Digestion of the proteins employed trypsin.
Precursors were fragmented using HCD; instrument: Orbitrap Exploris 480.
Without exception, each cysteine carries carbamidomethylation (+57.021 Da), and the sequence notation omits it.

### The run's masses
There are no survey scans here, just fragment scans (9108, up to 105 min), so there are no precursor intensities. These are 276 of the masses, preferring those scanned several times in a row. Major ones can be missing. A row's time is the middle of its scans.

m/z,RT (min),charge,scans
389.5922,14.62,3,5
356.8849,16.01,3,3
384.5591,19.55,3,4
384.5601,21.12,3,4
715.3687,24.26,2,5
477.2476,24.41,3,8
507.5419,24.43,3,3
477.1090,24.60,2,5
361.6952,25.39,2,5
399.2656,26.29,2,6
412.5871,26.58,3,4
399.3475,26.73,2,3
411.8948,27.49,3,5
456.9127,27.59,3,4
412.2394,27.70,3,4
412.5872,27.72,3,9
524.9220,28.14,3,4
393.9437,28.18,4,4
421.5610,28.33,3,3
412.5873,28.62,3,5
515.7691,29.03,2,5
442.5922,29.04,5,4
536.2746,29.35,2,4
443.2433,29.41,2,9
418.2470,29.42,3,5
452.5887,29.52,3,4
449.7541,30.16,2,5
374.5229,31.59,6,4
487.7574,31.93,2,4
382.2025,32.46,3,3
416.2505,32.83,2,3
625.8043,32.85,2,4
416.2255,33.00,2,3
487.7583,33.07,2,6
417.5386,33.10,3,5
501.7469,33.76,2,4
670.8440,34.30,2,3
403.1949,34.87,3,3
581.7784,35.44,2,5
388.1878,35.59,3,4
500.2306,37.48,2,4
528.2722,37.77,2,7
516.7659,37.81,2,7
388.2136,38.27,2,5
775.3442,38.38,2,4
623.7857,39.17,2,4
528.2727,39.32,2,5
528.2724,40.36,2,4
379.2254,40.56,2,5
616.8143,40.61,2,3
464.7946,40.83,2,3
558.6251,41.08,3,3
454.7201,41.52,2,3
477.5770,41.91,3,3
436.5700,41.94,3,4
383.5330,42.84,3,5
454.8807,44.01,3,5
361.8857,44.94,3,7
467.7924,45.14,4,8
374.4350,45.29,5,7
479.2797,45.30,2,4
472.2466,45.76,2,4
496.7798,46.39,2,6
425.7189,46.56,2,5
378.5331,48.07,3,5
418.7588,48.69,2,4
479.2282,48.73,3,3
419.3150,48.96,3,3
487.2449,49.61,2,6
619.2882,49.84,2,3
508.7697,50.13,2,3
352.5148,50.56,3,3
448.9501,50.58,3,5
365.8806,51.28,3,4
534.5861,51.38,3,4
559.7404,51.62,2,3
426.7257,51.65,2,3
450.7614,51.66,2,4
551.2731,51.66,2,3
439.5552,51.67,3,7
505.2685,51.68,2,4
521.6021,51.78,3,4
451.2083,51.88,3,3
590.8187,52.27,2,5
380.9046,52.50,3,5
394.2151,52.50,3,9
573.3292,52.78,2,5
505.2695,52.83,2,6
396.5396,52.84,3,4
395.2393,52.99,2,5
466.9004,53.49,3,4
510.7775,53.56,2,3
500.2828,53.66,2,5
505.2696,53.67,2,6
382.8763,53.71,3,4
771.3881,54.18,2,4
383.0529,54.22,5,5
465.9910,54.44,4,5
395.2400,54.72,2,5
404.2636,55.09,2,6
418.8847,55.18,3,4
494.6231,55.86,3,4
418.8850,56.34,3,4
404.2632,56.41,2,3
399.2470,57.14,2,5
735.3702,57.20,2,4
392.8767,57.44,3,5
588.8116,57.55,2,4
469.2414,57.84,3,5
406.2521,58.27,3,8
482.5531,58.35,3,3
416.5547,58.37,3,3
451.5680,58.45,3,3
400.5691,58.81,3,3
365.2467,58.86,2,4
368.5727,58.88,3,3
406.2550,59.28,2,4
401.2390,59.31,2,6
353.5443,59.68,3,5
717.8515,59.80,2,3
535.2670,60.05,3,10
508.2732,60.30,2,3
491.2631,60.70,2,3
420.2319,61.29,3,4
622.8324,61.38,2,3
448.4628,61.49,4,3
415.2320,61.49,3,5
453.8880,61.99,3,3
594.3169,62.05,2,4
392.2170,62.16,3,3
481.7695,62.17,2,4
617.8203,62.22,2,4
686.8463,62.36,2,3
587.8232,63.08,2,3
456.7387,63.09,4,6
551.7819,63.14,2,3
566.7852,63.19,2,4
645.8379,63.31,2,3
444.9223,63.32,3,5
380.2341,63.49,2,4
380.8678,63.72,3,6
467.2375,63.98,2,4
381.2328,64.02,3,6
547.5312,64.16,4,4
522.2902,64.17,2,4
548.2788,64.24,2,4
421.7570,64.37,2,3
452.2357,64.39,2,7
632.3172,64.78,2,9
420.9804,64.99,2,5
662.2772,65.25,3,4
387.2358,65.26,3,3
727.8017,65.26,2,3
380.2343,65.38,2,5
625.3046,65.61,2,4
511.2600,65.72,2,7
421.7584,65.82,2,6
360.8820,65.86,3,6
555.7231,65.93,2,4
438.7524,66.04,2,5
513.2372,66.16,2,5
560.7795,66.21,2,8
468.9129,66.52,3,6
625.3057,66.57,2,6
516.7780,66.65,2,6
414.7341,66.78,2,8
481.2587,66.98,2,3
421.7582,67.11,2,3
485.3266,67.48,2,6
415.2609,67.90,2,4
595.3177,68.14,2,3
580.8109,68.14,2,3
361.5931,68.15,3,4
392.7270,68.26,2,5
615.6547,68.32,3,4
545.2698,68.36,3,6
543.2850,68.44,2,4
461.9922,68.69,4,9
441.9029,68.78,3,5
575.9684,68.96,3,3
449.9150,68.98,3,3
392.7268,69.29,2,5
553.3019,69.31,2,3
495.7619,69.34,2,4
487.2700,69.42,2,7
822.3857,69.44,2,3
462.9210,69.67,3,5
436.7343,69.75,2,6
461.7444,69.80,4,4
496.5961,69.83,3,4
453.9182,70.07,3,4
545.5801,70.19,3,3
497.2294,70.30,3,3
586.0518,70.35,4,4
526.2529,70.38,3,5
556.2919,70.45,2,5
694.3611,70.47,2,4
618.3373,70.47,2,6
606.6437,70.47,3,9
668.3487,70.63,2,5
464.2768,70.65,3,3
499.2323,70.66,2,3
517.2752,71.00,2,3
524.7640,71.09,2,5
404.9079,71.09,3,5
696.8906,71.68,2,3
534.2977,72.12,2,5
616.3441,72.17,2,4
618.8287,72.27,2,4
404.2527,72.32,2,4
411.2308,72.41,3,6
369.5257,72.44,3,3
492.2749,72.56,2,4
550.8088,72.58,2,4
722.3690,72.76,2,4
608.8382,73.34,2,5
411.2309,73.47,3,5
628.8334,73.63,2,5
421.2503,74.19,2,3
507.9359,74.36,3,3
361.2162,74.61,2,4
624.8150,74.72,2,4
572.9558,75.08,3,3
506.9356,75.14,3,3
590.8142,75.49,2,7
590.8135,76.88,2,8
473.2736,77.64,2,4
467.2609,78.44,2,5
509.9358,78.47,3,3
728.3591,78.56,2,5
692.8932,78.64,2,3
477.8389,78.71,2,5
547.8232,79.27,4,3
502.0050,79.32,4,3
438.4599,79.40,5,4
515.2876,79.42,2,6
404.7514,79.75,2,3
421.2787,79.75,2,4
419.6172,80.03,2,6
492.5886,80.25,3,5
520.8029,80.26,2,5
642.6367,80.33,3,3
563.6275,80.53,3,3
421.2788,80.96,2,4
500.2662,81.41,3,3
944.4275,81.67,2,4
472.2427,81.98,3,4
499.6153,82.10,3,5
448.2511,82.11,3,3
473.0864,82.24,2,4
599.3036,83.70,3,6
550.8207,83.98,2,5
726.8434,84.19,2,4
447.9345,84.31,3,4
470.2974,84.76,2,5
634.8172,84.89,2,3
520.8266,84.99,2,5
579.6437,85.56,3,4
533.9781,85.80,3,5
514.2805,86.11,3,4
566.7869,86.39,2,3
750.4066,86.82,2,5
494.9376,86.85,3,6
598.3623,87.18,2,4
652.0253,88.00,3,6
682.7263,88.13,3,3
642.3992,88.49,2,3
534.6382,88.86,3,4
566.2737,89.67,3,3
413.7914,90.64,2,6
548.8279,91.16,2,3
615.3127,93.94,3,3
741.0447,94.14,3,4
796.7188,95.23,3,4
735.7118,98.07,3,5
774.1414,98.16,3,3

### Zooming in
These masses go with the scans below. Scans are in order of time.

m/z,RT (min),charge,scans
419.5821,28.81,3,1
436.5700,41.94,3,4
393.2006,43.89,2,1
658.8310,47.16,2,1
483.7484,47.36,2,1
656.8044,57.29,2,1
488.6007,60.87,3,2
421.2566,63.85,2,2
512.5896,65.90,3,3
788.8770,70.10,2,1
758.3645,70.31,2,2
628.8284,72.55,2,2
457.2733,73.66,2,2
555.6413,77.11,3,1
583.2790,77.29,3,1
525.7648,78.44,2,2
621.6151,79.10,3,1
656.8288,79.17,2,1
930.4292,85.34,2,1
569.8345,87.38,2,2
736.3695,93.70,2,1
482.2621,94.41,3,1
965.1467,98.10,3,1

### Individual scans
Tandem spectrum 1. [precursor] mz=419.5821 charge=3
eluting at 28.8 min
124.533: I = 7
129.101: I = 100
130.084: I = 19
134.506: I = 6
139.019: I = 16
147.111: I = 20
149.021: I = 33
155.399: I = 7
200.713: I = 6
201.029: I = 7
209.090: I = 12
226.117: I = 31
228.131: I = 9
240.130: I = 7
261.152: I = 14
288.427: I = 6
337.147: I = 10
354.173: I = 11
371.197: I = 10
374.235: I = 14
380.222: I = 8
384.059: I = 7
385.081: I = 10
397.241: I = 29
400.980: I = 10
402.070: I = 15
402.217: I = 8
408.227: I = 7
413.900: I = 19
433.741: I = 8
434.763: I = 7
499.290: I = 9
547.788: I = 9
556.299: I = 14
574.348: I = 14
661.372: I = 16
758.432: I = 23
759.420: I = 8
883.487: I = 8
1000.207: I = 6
Marked peaks:
- y1-H2O+, 129.101
- y1-NH3+, 130.084
- y1+, 147.111
- b2-NH3+, 240.130
- y2+, 261.152
- b3-NH3+, 354.173
- b3+, 371.197
- y3+, 374.235
- precursor-NH3+++, 413.900
- y8-H2O++, 434.763
- b4+, 499.290
- y10-NH3++, 556.299
- y5+, 574.348
- y6+, 661.372
- y7+, 758.432
- b8+, 883.487
Best candidate: KQNKPSSLLNK
Assignment confidence: 0.99

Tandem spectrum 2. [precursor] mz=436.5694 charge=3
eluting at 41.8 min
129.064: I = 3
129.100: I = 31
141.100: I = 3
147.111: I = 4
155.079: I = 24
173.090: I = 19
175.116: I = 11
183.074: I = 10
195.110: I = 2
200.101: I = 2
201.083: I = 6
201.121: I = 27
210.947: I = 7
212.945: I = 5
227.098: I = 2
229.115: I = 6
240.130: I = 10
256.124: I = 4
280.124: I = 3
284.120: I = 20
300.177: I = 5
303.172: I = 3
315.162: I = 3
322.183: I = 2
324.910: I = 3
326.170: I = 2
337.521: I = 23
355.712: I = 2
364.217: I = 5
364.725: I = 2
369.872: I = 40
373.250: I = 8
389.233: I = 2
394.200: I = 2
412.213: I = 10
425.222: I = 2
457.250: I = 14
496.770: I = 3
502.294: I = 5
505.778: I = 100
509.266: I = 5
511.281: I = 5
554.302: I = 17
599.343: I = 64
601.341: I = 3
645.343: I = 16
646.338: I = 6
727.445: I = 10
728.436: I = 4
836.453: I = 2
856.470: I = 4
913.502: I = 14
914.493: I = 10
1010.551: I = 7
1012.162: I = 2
Marked peaks:
- PG internal, 155.079
- a2+, 173.090
- y1+, 175.116
- b2-H2O+, 183.074
- PP internal, 195.110
- b2+, 201.083
- EV-CO internal, 201.121
- PE internal, 227.098
- EV internal, 229.115
- b3-H2O+, 280.124
- PGE internal, 284.120
- y5++, 300.177
- GEK internal, 315.162
- y9+++, 337.521
- y6-NH3++, 355.712
- y6++, 364.217
- y10+++, 369.872
- y3+, 373.250
- PGEK internal, 412.213
- y8++, 457.250
- y9-H2O++, 496.770
- y4+, 502.294
- y9++, 505.778
- PPGEK internal, 509.266
- y10++, 554.302
- y5+, 599.343
- y6+, 727.445
- y7+, 856.470
- y8+, 913.502
- y9+, 1010.551
Best candidate: EAPPGEKPEVVR
Assignment confidence: 0.99

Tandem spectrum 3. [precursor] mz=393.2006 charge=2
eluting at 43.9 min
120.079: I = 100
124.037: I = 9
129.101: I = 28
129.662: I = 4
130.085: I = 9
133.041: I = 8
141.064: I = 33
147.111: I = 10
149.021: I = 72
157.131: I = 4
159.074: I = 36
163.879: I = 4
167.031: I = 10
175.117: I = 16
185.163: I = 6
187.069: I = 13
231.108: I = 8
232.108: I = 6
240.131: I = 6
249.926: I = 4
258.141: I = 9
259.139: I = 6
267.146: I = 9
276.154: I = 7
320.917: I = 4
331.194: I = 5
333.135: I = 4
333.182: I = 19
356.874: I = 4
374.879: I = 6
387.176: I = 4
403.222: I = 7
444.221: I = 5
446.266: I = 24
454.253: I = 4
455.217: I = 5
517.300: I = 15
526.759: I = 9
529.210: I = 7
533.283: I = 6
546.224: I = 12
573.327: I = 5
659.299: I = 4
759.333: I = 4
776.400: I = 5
Marked peaks: nothing assigned
Best candidate: no confident match

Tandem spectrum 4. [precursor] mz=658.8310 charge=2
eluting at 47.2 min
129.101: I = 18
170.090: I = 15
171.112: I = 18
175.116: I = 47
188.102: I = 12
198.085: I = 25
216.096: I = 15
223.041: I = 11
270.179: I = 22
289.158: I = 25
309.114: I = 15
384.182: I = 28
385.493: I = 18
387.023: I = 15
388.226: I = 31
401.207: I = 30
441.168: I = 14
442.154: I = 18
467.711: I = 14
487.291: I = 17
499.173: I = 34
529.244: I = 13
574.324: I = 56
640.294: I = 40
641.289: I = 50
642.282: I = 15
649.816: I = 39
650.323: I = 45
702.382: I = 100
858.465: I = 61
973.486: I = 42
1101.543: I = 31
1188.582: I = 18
Marked peaks:
- y1+, 175.116
- a2+, 188.102
- b2-H2O+, 198.085
- b2+, 216.096
- y2+, 289.158
- y3+, 388.226
- b4-H2O+, 441.168
- b4-NH3+, 442.154
- y4+, 487.291
- b5-NH3+, 499.173
- y5+, 574.324
- precursor-H2O++, 649.816
- precursor-H2O++ isotope, 650.323
- y6+, 702.382
- y8+, 858.465
- y9+, 973.486
- y10+, 1101.543
- y11+, 1188.582
Best candidate: QSQDGVQSVVNR
Assignment confidence: 0.99

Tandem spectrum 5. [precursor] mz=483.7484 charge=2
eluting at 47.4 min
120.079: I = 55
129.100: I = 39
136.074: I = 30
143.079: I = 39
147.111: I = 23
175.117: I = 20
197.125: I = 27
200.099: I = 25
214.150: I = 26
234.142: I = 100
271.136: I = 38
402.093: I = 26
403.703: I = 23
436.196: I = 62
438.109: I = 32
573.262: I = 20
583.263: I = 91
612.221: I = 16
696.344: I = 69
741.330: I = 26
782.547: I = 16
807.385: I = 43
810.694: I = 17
Marked peaks:
- immonium F, 120.079
- y1-H2O+, 129.100
- b2+, 143.079
- y1+, 147.111
- AQ internal, 200.099
- y2+, 234.142
- b3+, 271.136
- y7-H2O++, 403.703
- y4+, 436.196
- y5+, 583.263
- y6+, 696.344
Best candidate: AAQIFSDSK
Assignment confidence: 0.99

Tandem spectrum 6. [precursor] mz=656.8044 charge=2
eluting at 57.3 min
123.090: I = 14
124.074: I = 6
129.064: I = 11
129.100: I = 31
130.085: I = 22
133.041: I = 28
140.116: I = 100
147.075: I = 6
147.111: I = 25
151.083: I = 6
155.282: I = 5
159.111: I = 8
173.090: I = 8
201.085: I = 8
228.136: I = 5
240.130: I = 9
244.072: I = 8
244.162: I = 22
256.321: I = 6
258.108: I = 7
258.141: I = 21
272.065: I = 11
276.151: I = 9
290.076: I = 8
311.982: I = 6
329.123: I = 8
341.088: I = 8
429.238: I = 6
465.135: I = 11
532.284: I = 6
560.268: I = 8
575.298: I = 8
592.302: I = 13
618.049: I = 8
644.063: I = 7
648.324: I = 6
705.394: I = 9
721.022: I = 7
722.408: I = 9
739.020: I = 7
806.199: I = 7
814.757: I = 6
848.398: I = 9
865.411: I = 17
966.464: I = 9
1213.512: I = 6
Marked peaks:
- y1-H2O+, 129.100
- y1-NH3+, 130.085
- immonium C(cam), 133.041
- y1+, 147.111
- a2+, 159.111
- y2+, 244.162
- b3-H2O+, 329.123
- y5+, 429.238
- y6+, 592.302
- y7+, 705.394
- y8-NH3+, 848.398
- y8+, 865.411
- y9+, 966.464
- y11+, 1213.512
Best candidate: VSCTCLYGGAPK
Assignment confidence: 0.99

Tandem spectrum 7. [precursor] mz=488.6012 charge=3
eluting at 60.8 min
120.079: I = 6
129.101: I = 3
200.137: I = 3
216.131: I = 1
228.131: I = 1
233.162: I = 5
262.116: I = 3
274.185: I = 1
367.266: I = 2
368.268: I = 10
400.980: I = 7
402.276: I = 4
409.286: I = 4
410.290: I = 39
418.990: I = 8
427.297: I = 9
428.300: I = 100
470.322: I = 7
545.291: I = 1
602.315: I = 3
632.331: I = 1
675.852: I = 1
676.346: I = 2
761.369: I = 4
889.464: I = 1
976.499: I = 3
Marked peaks:
- immonium F, 120.079
- y1-H2O+, 129.101
- a2+, 233.162
- y3+, 402.276
- y9++, 545.291
- y10++, 602.315
- y5+, 632.331
- y11++, 675.852
- y6+, 761.369
- y7+, 889.464
- y8+, 976.499
Best candidate: LFNLSKEDDVRK
Assignment confidence: 0.90

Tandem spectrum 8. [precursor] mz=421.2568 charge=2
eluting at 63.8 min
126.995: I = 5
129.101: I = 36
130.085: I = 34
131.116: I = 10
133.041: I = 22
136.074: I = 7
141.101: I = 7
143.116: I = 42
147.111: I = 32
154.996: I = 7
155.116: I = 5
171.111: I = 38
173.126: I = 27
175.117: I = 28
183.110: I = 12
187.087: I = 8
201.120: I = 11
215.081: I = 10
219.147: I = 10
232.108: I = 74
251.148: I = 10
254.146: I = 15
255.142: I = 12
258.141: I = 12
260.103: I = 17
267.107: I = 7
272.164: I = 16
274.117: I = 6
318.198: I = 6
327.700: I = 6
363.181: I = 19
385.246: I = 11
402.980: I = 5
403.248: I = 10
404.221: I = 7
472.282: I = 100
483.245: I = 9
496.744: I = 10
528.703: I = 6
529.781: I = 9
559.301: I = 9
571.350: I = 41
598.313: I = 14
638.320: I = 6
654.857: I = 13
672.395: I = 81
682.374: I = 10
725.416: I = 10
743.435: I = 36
Marked peaks: nothing assigned
Best candidate: unassigned

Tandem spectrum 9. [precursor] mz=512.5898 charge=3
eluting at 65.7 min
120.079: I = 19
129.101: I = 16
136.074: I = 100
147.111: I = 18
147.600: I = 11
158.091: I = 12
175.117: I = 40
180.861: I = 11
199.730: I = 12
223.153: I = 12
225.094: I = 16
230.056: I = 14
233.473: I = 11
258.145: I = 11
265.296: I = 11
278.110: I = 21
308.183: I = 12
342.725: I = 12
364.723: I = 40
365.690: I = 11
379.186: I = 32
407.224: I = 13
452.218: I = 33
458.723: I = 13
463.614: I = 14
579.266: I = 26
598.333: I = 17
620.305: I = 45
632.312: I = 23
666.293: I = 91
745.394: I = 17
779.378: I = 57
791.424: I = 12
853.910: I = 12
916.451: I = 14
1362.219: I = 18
Marked peaks:
- immonium F, 120.079
- y1-NH3+, 158.091
- y1+, 175.117
- b2+, 225.094
- b7++, 379.186
- b4+, 452.218
- y7++, 458.723
- y4+, 579.266
- b6+, 620.305
- y5+, 666.293
- y6+, 779.378
- y7+, 916.451
Best candidate: HSNIPAHISPCFR
Assignment confidence: 0.99

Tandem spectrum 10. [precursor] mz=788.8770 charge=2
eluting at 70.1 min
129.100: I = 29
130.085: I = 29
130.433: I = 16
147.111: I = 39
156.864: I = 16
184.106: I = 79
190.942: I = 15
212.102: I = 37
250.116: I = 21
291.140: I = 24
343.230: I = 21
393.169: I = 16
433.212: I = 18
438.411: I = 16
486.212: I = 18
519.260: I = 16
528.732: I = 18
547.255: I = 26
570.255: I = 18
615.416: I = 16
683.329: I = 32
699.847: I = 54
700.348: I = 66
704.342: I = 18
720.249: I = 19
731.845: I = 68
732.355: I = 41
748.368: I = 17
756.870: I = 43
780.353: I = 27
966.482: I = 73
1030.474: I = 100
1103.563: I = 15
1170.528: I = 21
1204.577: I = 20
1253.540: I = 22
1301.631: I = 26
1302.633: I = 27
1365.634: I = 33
Marked peaks:
- y1-H2O+, 129.100
- y1-NH3+, 130.085
- y1+, 147.111
- a2+, 184.106
- b2+, 212.102
- b3-H2O+, 291.140
- y3-CH4SO+, 343.230
- b4-NH3+, 393.169
- PPTH internal, 433.212
- a5+, 519.260
- b5+, 547.255
- y11++, 683.329
- y12-CH4SO++, 699.847
- y12-CH4SO++ isotope, 700.348
- y12++, 731.845
- precursor-CH4SO++, 756.870
- precursor-NH3++, 780.353
- y8-CH4SO+, 966.482
- y8+, 1030.474
- y10-CH4SO+, 1204.577
- b11-CH4SO+, 1253.540
- y11-CH4SO+, 1301.631
- y11-CH4SO+ isotope, 1302.633
- y11+, 1365.634
Best candidate: NPPTHPSYFEM[Oxidation]IK
Assignment confidence: 0.90

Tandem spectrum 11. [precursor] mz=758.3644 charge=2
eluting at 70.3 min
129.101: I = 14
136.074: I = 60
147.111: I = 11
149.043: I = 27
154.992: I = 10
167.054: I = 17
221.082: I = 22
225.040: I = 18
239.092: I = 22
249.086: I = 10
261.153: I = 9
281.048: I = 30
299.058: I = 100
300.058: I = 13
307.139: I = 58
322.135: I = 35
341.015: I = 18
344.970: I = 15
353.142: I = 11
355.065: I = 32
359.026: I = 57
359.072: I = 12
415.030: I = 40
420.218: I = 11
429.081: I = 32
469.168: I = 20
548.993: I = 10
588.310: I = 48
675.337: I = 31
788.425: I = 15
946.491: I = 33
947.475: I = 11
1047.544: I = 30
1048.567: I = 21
Marked peaks:
- y1-H2O+, 129.101
- immonium Y, 136.074
- y1+, 147.111
- y2+, 307.139
- b3+, 322.135
- y3+, 420.218
- b4+, 469.168
- y5+, 588.310
- y6+, 675.337
- y7+, 788.425
- y9+, 946.491
- y10+, 1047.544
Best candidate: TGYM[Oxidation]TGTISPAICK
Assignment confidence: 0.99

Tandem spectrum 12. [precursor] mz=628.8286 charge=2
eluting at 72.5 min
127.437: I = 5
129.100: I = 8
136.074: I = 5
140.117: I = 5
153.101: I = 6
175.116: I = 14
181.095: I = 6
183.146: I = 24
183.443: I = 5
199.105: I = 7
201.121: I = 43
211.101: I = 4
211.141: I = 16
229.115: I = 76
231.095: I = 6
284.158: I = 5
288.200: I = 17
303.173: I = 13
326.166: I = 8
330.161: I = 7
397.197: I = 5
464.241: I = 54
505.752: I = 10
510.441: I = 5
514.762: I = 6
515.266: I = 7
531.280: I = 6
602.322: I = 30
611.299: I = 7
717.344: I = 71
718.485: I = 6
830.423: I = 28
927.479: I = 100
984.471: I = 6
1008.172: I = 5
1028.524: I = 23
Marked peaks:
- y1+, 175.116
- TP-H2O internal, 181.095
- PI-CO internal, 183.146
- TP internal, 199.105
- a2+, 201.121
- b2-H2O+, 211.101
- PI internal, 211.141
- b2+, 229.115
- ET internal, 231.095
- y2+, 288.200
- PID internal, 326.166
- b3+, 330.161
- y8++, 464.241
- y9++, 514.762
- y9++ isotope, 515.266
- y4+, 531.280
- y5+, 602.322
- y6+, 717.344
- y7+, 830.423
- y8+, 927.479
- y9+, 1028.524
Best candidate: VETPIDANEIR
Assignment confidence: 0.99

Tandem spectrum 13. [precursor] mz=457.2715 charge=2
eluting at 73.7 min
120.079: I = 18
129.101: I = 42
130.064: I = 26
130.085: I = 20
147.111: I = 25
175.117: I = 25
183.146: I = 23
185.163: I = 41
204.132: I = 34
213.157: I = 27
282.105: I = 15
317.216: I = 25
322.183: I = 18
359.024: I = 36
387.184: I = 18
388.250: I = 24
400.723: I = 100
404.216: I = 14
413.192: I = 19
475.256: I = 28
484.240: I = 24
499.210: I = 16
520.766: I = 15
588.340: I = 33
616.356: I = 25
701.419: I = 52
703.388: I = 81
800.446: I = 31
Marked peaks:
- y1-H2O+, 129.101
- y1-NH3+, 130.085
- y1+, 147.111
- a2+, 183.146
- y2+, 204.132
- y3+, 317.216
- SDLA internal, 387.184
- y4+, 388.250
- y8++, 400.723
- b4+, 413.192
- y6+, 616.356
- y7+, 703.388
- y8+, 800.446
Best candidate: LPSDLALGK
Assignment confidence: 0.99

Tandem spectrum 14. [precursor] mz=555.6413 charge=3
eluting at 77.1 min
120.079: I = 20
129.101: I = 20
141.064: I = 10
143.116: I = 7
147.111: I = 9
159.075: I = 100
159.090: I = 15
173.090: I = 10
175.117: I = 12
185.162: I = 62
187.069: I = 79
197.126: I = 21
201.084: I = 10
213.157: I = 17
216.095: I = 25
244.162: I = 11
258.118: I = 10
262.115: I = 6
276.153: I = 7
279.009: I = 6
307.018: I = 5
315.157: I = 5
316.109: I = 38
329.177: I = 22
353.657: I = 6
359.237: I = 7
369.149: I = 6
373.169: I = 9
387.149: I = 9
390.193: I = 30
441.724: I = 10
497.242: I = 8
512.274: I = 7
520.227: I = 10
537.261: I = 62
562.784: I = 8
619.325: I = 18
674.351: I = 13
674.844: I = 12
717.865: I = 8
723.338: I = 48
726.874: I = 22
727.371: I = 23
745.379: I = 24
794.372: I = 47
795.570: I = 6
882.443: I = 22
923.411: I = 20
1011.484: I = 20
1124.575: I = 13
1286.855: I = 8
Marked peaks:
- y1+, 175.117
- a2+, 185.162
- b2+, 213.157
- SQL internal, 329.177
- y8++, 441.724
- y9-H2O++, 497.242
- y10++, 562.784
- y11++, 619.325
- y6+, 674.351
- y12-NH3++, 674.844
- y13-H2O++, 717.865
- y13++, 726.874
- y7-H2O+, 727.371
- y7+, 745.379
- y8+, 882.443
- y9+, 1011.484
- y10+, 1124.575
Best candidate: LVSQLLEHAQTQAAR
Assignment confidence: 0.99

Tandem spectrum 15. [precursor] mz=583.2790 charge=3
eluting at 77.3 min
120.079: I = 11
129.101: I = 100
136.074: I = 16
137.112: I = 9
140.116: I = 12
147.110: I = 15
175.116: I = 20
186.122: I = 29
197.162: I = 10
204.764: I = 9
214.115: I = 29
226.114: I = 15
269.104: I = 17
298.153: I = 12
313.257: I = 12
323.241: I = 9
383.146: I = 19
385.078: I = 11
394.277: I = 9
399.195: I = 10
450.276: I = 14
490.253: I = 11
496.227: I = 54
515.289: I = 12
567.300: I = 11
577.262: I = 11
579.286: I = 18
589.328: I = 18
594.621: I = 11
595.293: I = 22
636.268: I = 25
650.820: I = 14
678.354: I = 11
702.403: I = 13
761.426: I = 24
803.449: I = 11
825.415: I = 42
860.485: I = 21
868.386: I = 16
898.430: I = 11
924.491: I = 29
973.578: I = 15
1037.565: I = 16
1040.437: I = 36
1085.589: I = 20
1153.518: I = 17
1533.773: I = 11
Marked peaks:
- immonium F, 120.079
- y1-H2O+, 129.101
- y1+, 147.110
- b2+, 269.104
- b5++, 298.153
- b3+, 383.146
- y3+, 450.276
- b4+, 496.227
- a5+, 567.300
- y9++, 577.262
- b5+, 595.293
- y6+, 868.386
- y8+, 1040.437
- y9+, 1153.518
Best candidate: HMNLVLGDCEEFRK
Assignment confidence: 0.99

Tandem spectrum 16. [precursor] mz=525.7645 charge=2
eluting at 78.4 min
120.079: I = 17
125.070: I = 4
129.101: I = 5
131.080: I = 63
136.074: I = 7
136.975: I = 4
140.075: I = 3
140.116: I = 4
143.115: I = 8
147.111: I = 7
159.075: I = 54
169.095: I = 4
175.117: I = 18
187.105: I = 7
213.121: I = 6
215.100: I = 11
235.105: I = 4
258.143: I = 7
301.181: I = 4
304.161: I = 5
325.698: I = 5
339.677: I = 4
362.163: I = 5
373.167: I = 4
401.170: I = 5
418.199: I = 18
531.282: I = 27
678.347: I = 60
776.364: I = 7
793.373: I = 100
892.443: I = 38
Marked peaks:
- immonium F, 120.079
- a2+, 131.080
- b2+, 159.075
- y1+, 175.117
- VD-CO internal, 187.105
- VD internal, 215.100
- b3+, 258.143
- y2+, 304.161
- y5++, 339.677
- b4+, 373.167
- y3-NH3+, 401.170
- y3+, 418.199
- y4+, 531.282
- y5+, 678.347
- y6+, 793.373
- y7+, 892.443
Best candidate: SAVDFLNER
Assignment confidence: 0.99

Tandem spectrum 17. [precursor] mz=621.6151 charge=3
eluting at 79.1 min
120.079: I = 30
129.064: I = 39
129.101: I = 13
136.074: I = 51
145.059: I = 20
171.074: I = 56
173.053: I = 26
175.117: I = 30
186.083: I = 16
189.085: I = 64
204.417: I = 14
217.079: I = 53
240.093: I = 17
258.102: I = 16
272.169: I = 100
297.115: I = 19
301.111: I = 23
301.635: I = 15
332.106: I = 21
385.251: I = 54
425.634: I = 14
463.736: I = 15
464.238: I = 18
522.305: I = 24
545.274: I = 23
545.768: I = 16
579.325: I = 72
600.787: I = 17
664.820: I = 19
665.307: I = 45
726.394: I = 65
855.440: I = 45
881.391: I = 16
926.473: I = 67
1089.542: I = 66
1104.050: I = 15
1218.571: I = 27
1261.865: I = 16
Marked peaks:
- immonium F, 120.079
- immonium Y, 136.074
- DG-CO internal, 145.059
- DG internal, 173.053
- y1+, 175.117
- GQ internal, 186.083
- a2+, 189.085
- b2+, 217.079
- y2+, 272.169
- DGQ internal, 301.111
- b3+, 332.106
- y3+, 385.251
- y8++, 463.736
- y4+, 522.305
- y9++, 545.274
- y5+, 579.325
- y10-H2O++, 600.787
- y11-H2O++, 664.820
- y11-NH3++, 665.307
- y6+, 726.394
- y7+, 855.440
- y15++, 881.391
- y8+, 926.473
- y9+, 1089.542
- y10+, 1218.571
Best candidate: TDDGQQEYAEFGHLPR
Assignment confidence: 0.99

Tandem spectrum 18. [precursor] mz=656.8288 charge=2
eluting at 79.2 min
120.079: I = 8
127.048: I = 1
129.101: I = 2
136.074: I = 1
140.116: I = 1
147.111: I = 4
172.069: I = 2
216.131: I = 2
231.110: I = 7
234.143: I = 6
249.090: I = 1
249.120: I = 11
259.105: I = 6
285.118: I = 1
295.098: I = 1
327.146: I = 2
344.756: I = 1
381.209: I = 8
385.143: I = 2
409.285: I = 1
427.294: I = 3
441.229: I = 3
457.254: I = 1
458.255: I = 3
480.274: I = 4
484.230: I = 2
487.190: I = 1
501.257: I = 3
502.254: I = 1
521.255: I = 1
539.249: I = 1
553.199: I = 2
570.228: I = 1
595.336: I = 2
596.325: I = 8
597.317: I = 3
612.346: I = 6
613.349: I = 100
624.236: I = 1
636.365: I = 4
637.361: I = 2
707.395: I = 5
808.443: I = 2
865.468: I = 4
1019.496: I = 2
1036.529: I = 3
Marked peaks:
- immonium F, 120.079
- y1-H2O+, 129.101
- y1+, 147.111
- y2-H2O+, 216.131
- y2+, 234.143
- a2+, 249.120
- b2-H2O+, 259.105
- y3+, 381.209
- y4+, 480.274
- b5-H2O+, 487.190
- y6+, 636.365
- y7+, 707.395
- y8+, 808.443
- y9+, 865.468
- y11-NH3+, 1019.496
- y11+, 1036.529
Best candidate: EFGNGTAGVVFSK
Assignment confidence: 0.99

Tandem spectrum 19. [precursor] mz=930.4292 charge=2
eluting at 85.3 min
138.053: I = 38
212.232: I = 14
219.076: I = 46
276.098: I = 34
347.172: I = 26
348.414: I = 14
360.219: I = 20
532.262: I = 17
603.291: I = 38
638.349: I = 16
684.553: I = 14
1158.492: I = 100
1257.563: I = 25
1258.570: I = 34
Marked peaks:
- b2+, 219.076
- b3+, 276.098
- y3+, 360.219
- y5+, 532.262
- y6+, 603.291
- y11+, 1158.492
- y12+, 1257.563
- y12+ isotope, 1258.570
Best candidate: AM[Oxidation]GVDLVGGYYDAGDNVK
Assignment confidence: 0.90

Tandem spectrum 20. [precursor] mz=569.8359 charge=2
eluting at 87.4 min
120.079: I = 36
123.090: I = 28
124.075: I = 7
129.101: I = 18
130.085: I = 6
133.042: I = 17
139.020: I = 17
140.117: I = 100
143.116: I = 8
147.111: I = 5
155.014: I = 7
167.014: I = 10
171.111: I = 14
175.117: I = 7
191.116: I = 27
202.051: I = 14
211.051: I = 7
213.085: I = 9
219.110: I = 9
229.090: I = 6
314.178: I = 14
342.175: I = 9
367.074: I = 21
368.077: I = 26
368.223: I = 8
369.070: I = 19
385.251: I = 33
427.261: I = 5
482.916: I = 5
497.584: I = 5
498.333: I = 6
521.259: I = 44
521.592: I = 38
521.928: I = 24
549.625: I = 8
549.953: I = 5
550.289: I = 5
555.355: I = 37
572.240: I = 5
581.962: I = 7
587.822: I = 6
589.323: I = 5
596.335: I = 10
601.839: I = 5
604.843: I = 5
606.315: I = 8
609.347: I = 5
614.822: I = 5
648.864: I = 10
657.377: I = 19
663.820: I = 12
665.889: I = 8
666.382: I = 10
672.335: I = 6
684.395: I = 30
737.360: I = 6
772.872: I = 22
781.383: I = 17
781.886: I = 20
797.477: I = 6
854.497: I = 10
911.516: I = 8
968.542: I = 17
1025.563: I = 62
Marked peaks:
- a2+, 143.116
- b2+, 171.111
- y1+, 175.117
- GGGG internal, 229.090
- a5+, 314.178
- b5+, 342.175
- y3-NH3+, 368.223
- y3+, 385.251
- y4+, 498.333
- y5+, 555.355
- y6-H2O+, 666.382
- y6+, 684.395
- y7+, 797.477
- y8+, 854.497
- y9+, 911.516
- y10+, 968.542
- y11+, 1025.563
Best candidate: IGGGGLEGIPLR
Assignment confidence: 0.90

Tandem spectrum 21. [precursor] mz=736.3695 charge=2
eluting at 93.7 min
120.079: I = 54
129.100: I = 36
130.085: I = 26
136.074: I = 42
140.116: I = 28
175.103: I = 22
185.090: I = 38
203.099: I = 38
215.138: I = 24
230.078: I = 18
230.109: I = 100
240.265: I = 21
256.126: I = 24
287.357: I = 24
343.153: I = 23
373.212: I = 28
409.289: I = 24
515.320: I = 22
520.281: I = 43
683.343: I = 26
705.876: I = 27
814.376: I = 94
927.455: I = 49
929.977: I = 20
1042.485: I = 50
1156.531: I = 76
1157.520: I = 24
Marked peaks:
- immonium F, 120.079
- immonium Y, 136.074
- a2+, 175.103
- b2-H2O+, 185.090
- b2+, 203.099
- LND internal, 343.153
- y3+, 373.212
- y4+, 520.281
- y5+, 683.343
- y6+, 814.376
- y7+, 927.455
- y8+, 1042.485
- y9+, 1156.531
Best candidate: TTLNDIMYFPTR
Assignment confidence: 0.99

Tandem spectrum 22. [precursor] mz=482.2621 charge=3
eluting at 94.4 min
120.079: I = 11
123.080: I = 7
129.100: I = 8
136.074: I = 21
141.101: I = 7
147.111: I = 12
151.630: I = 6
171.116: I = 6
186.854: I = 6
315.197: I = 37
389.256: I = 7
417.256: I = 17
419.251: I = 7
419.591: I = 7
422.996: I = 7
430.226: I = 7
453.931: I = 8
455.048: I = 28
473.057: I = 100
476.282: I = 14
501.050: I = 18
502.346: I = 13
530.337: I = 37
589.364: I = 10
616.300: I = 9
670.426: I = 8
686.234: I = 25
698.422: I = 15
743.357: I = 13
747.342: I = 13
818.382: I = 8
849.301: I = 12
Marked peaks:
- immonium F, 120.079
- y1-H2O+, 129.100
- y1+, 147.111
- y3+, 315.197
- a3+, 389.256
- b3+, 417.256
- y4+, 430.226
- a4+, 502.346
- b4+, 530.337
- y5+, 616.300
- b6+, 698.422
- y6+, 747.342
- y7+, 818.382
Best candidate: RFLLPAMWDPAK
Assignment confidence: 0.99

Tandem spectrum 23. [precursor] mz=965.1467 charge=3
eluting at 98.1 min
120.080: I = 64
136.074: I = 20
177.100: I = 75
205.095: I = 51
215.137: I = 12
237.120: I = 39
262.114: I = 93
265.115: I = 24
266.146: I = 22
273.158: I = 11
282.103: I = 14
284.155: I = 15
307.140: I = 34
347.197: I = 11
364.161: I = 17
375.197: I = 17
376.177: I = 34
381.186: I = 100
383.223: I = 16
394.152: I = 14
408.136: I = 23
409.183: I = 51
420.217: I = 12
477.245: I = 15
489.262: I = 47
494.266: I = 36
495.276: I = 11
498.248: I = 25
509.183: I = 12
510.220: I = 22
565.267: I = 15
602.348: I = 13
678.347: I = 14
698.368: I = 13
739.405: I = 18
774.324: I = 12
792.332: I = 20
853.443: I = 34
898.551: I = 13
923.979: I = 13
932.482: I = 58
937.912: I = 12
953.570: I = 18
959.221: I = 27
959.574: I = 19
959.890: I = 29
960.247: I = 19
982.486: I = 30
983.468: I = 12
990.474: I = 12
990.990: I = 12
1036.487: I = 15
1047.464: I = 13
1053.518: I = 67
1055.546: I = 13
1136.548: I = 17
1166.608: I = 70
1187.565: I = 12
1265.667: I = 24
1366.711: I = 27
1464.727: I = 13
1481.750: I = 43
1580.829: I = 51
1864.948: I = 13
Marked peaks:
- immonium F, 120.080
- immonium Y, 136.074
- a2+, 177.100
- b2+, 205.095
- IT internal, 215.137
- TY-CO internal, 237.120
- b3+, 262.114
- TY internal, 265.115
- PSV-H2O internal, 266.146
- PSV internal, 284.155
- y3+, 376.177
- a4+, 381.186
- PSVV internal, 383.223
- YED internal, 408.136
- b4+, 409.183
- y4+, 489.262
- PSVVD internal, 498.248
- TYED internal, 509.183
- y5+, 602.348
- y6+, 739.405
- y7+, 853.443
- y17-NH3++, 923.979
- y17++, 932.482
- y8+, 982.486
- y9-NH3+, 1036.487
- y9+, 1053.518
- y10+, 1166.608
- y11+, 1265.667
- y12+, 1366.711
- y13-NH3+, 1464.727
- y13+, 1481.750
- y14+, 1580.829
Best candidate: GFGFITYEDPSVVDTVIAENHIINDK
Assignment confidence: 0.99

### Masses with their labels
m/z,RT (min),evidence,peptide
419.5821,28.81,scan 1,KQNKPSSLLNK
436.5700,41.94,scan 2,EAPPGEKPEVVR
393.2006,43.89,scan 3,unknown
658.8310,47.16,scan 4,QSQDGVQSVVNR
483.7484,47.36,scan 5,AAQIFSDSK
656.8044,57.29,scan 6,VSCTCLYGGAPK
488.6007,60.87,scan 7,LFNLSKEDDVRK
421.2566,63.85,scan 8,unknown
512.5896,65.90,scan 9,HSNIPAHISPCFR
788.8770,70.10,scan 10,NPPTHPSYFEM[Oxidation]IK
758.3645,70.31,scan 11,TGYM[Oxidation]TGTISPAICK
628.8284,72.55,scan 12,VETPIDANEIR
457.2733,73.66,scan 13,LPSDLALGK
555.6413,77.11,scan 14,LVSQLLEHAQTQAAR
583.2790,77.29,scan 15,HMNLVLGDCEEFRK
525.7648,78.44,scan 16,SAVDFLNER
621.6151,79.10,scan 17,TDDGQQEYAEFGHLPR
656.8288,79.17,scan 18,EFGNGTAGVVFSK
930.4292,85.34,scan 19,AM[Oxidation]GVDLVGGYYDAGDNVK
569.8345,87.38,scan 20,IGGGGLEGIPLR
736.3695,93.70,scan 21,TTLNDIMYFPTR
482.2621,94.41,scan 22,RFLLPAMWDPAK
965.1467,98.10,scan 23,GFGFITYEDPSVVDTVIAENHIINDK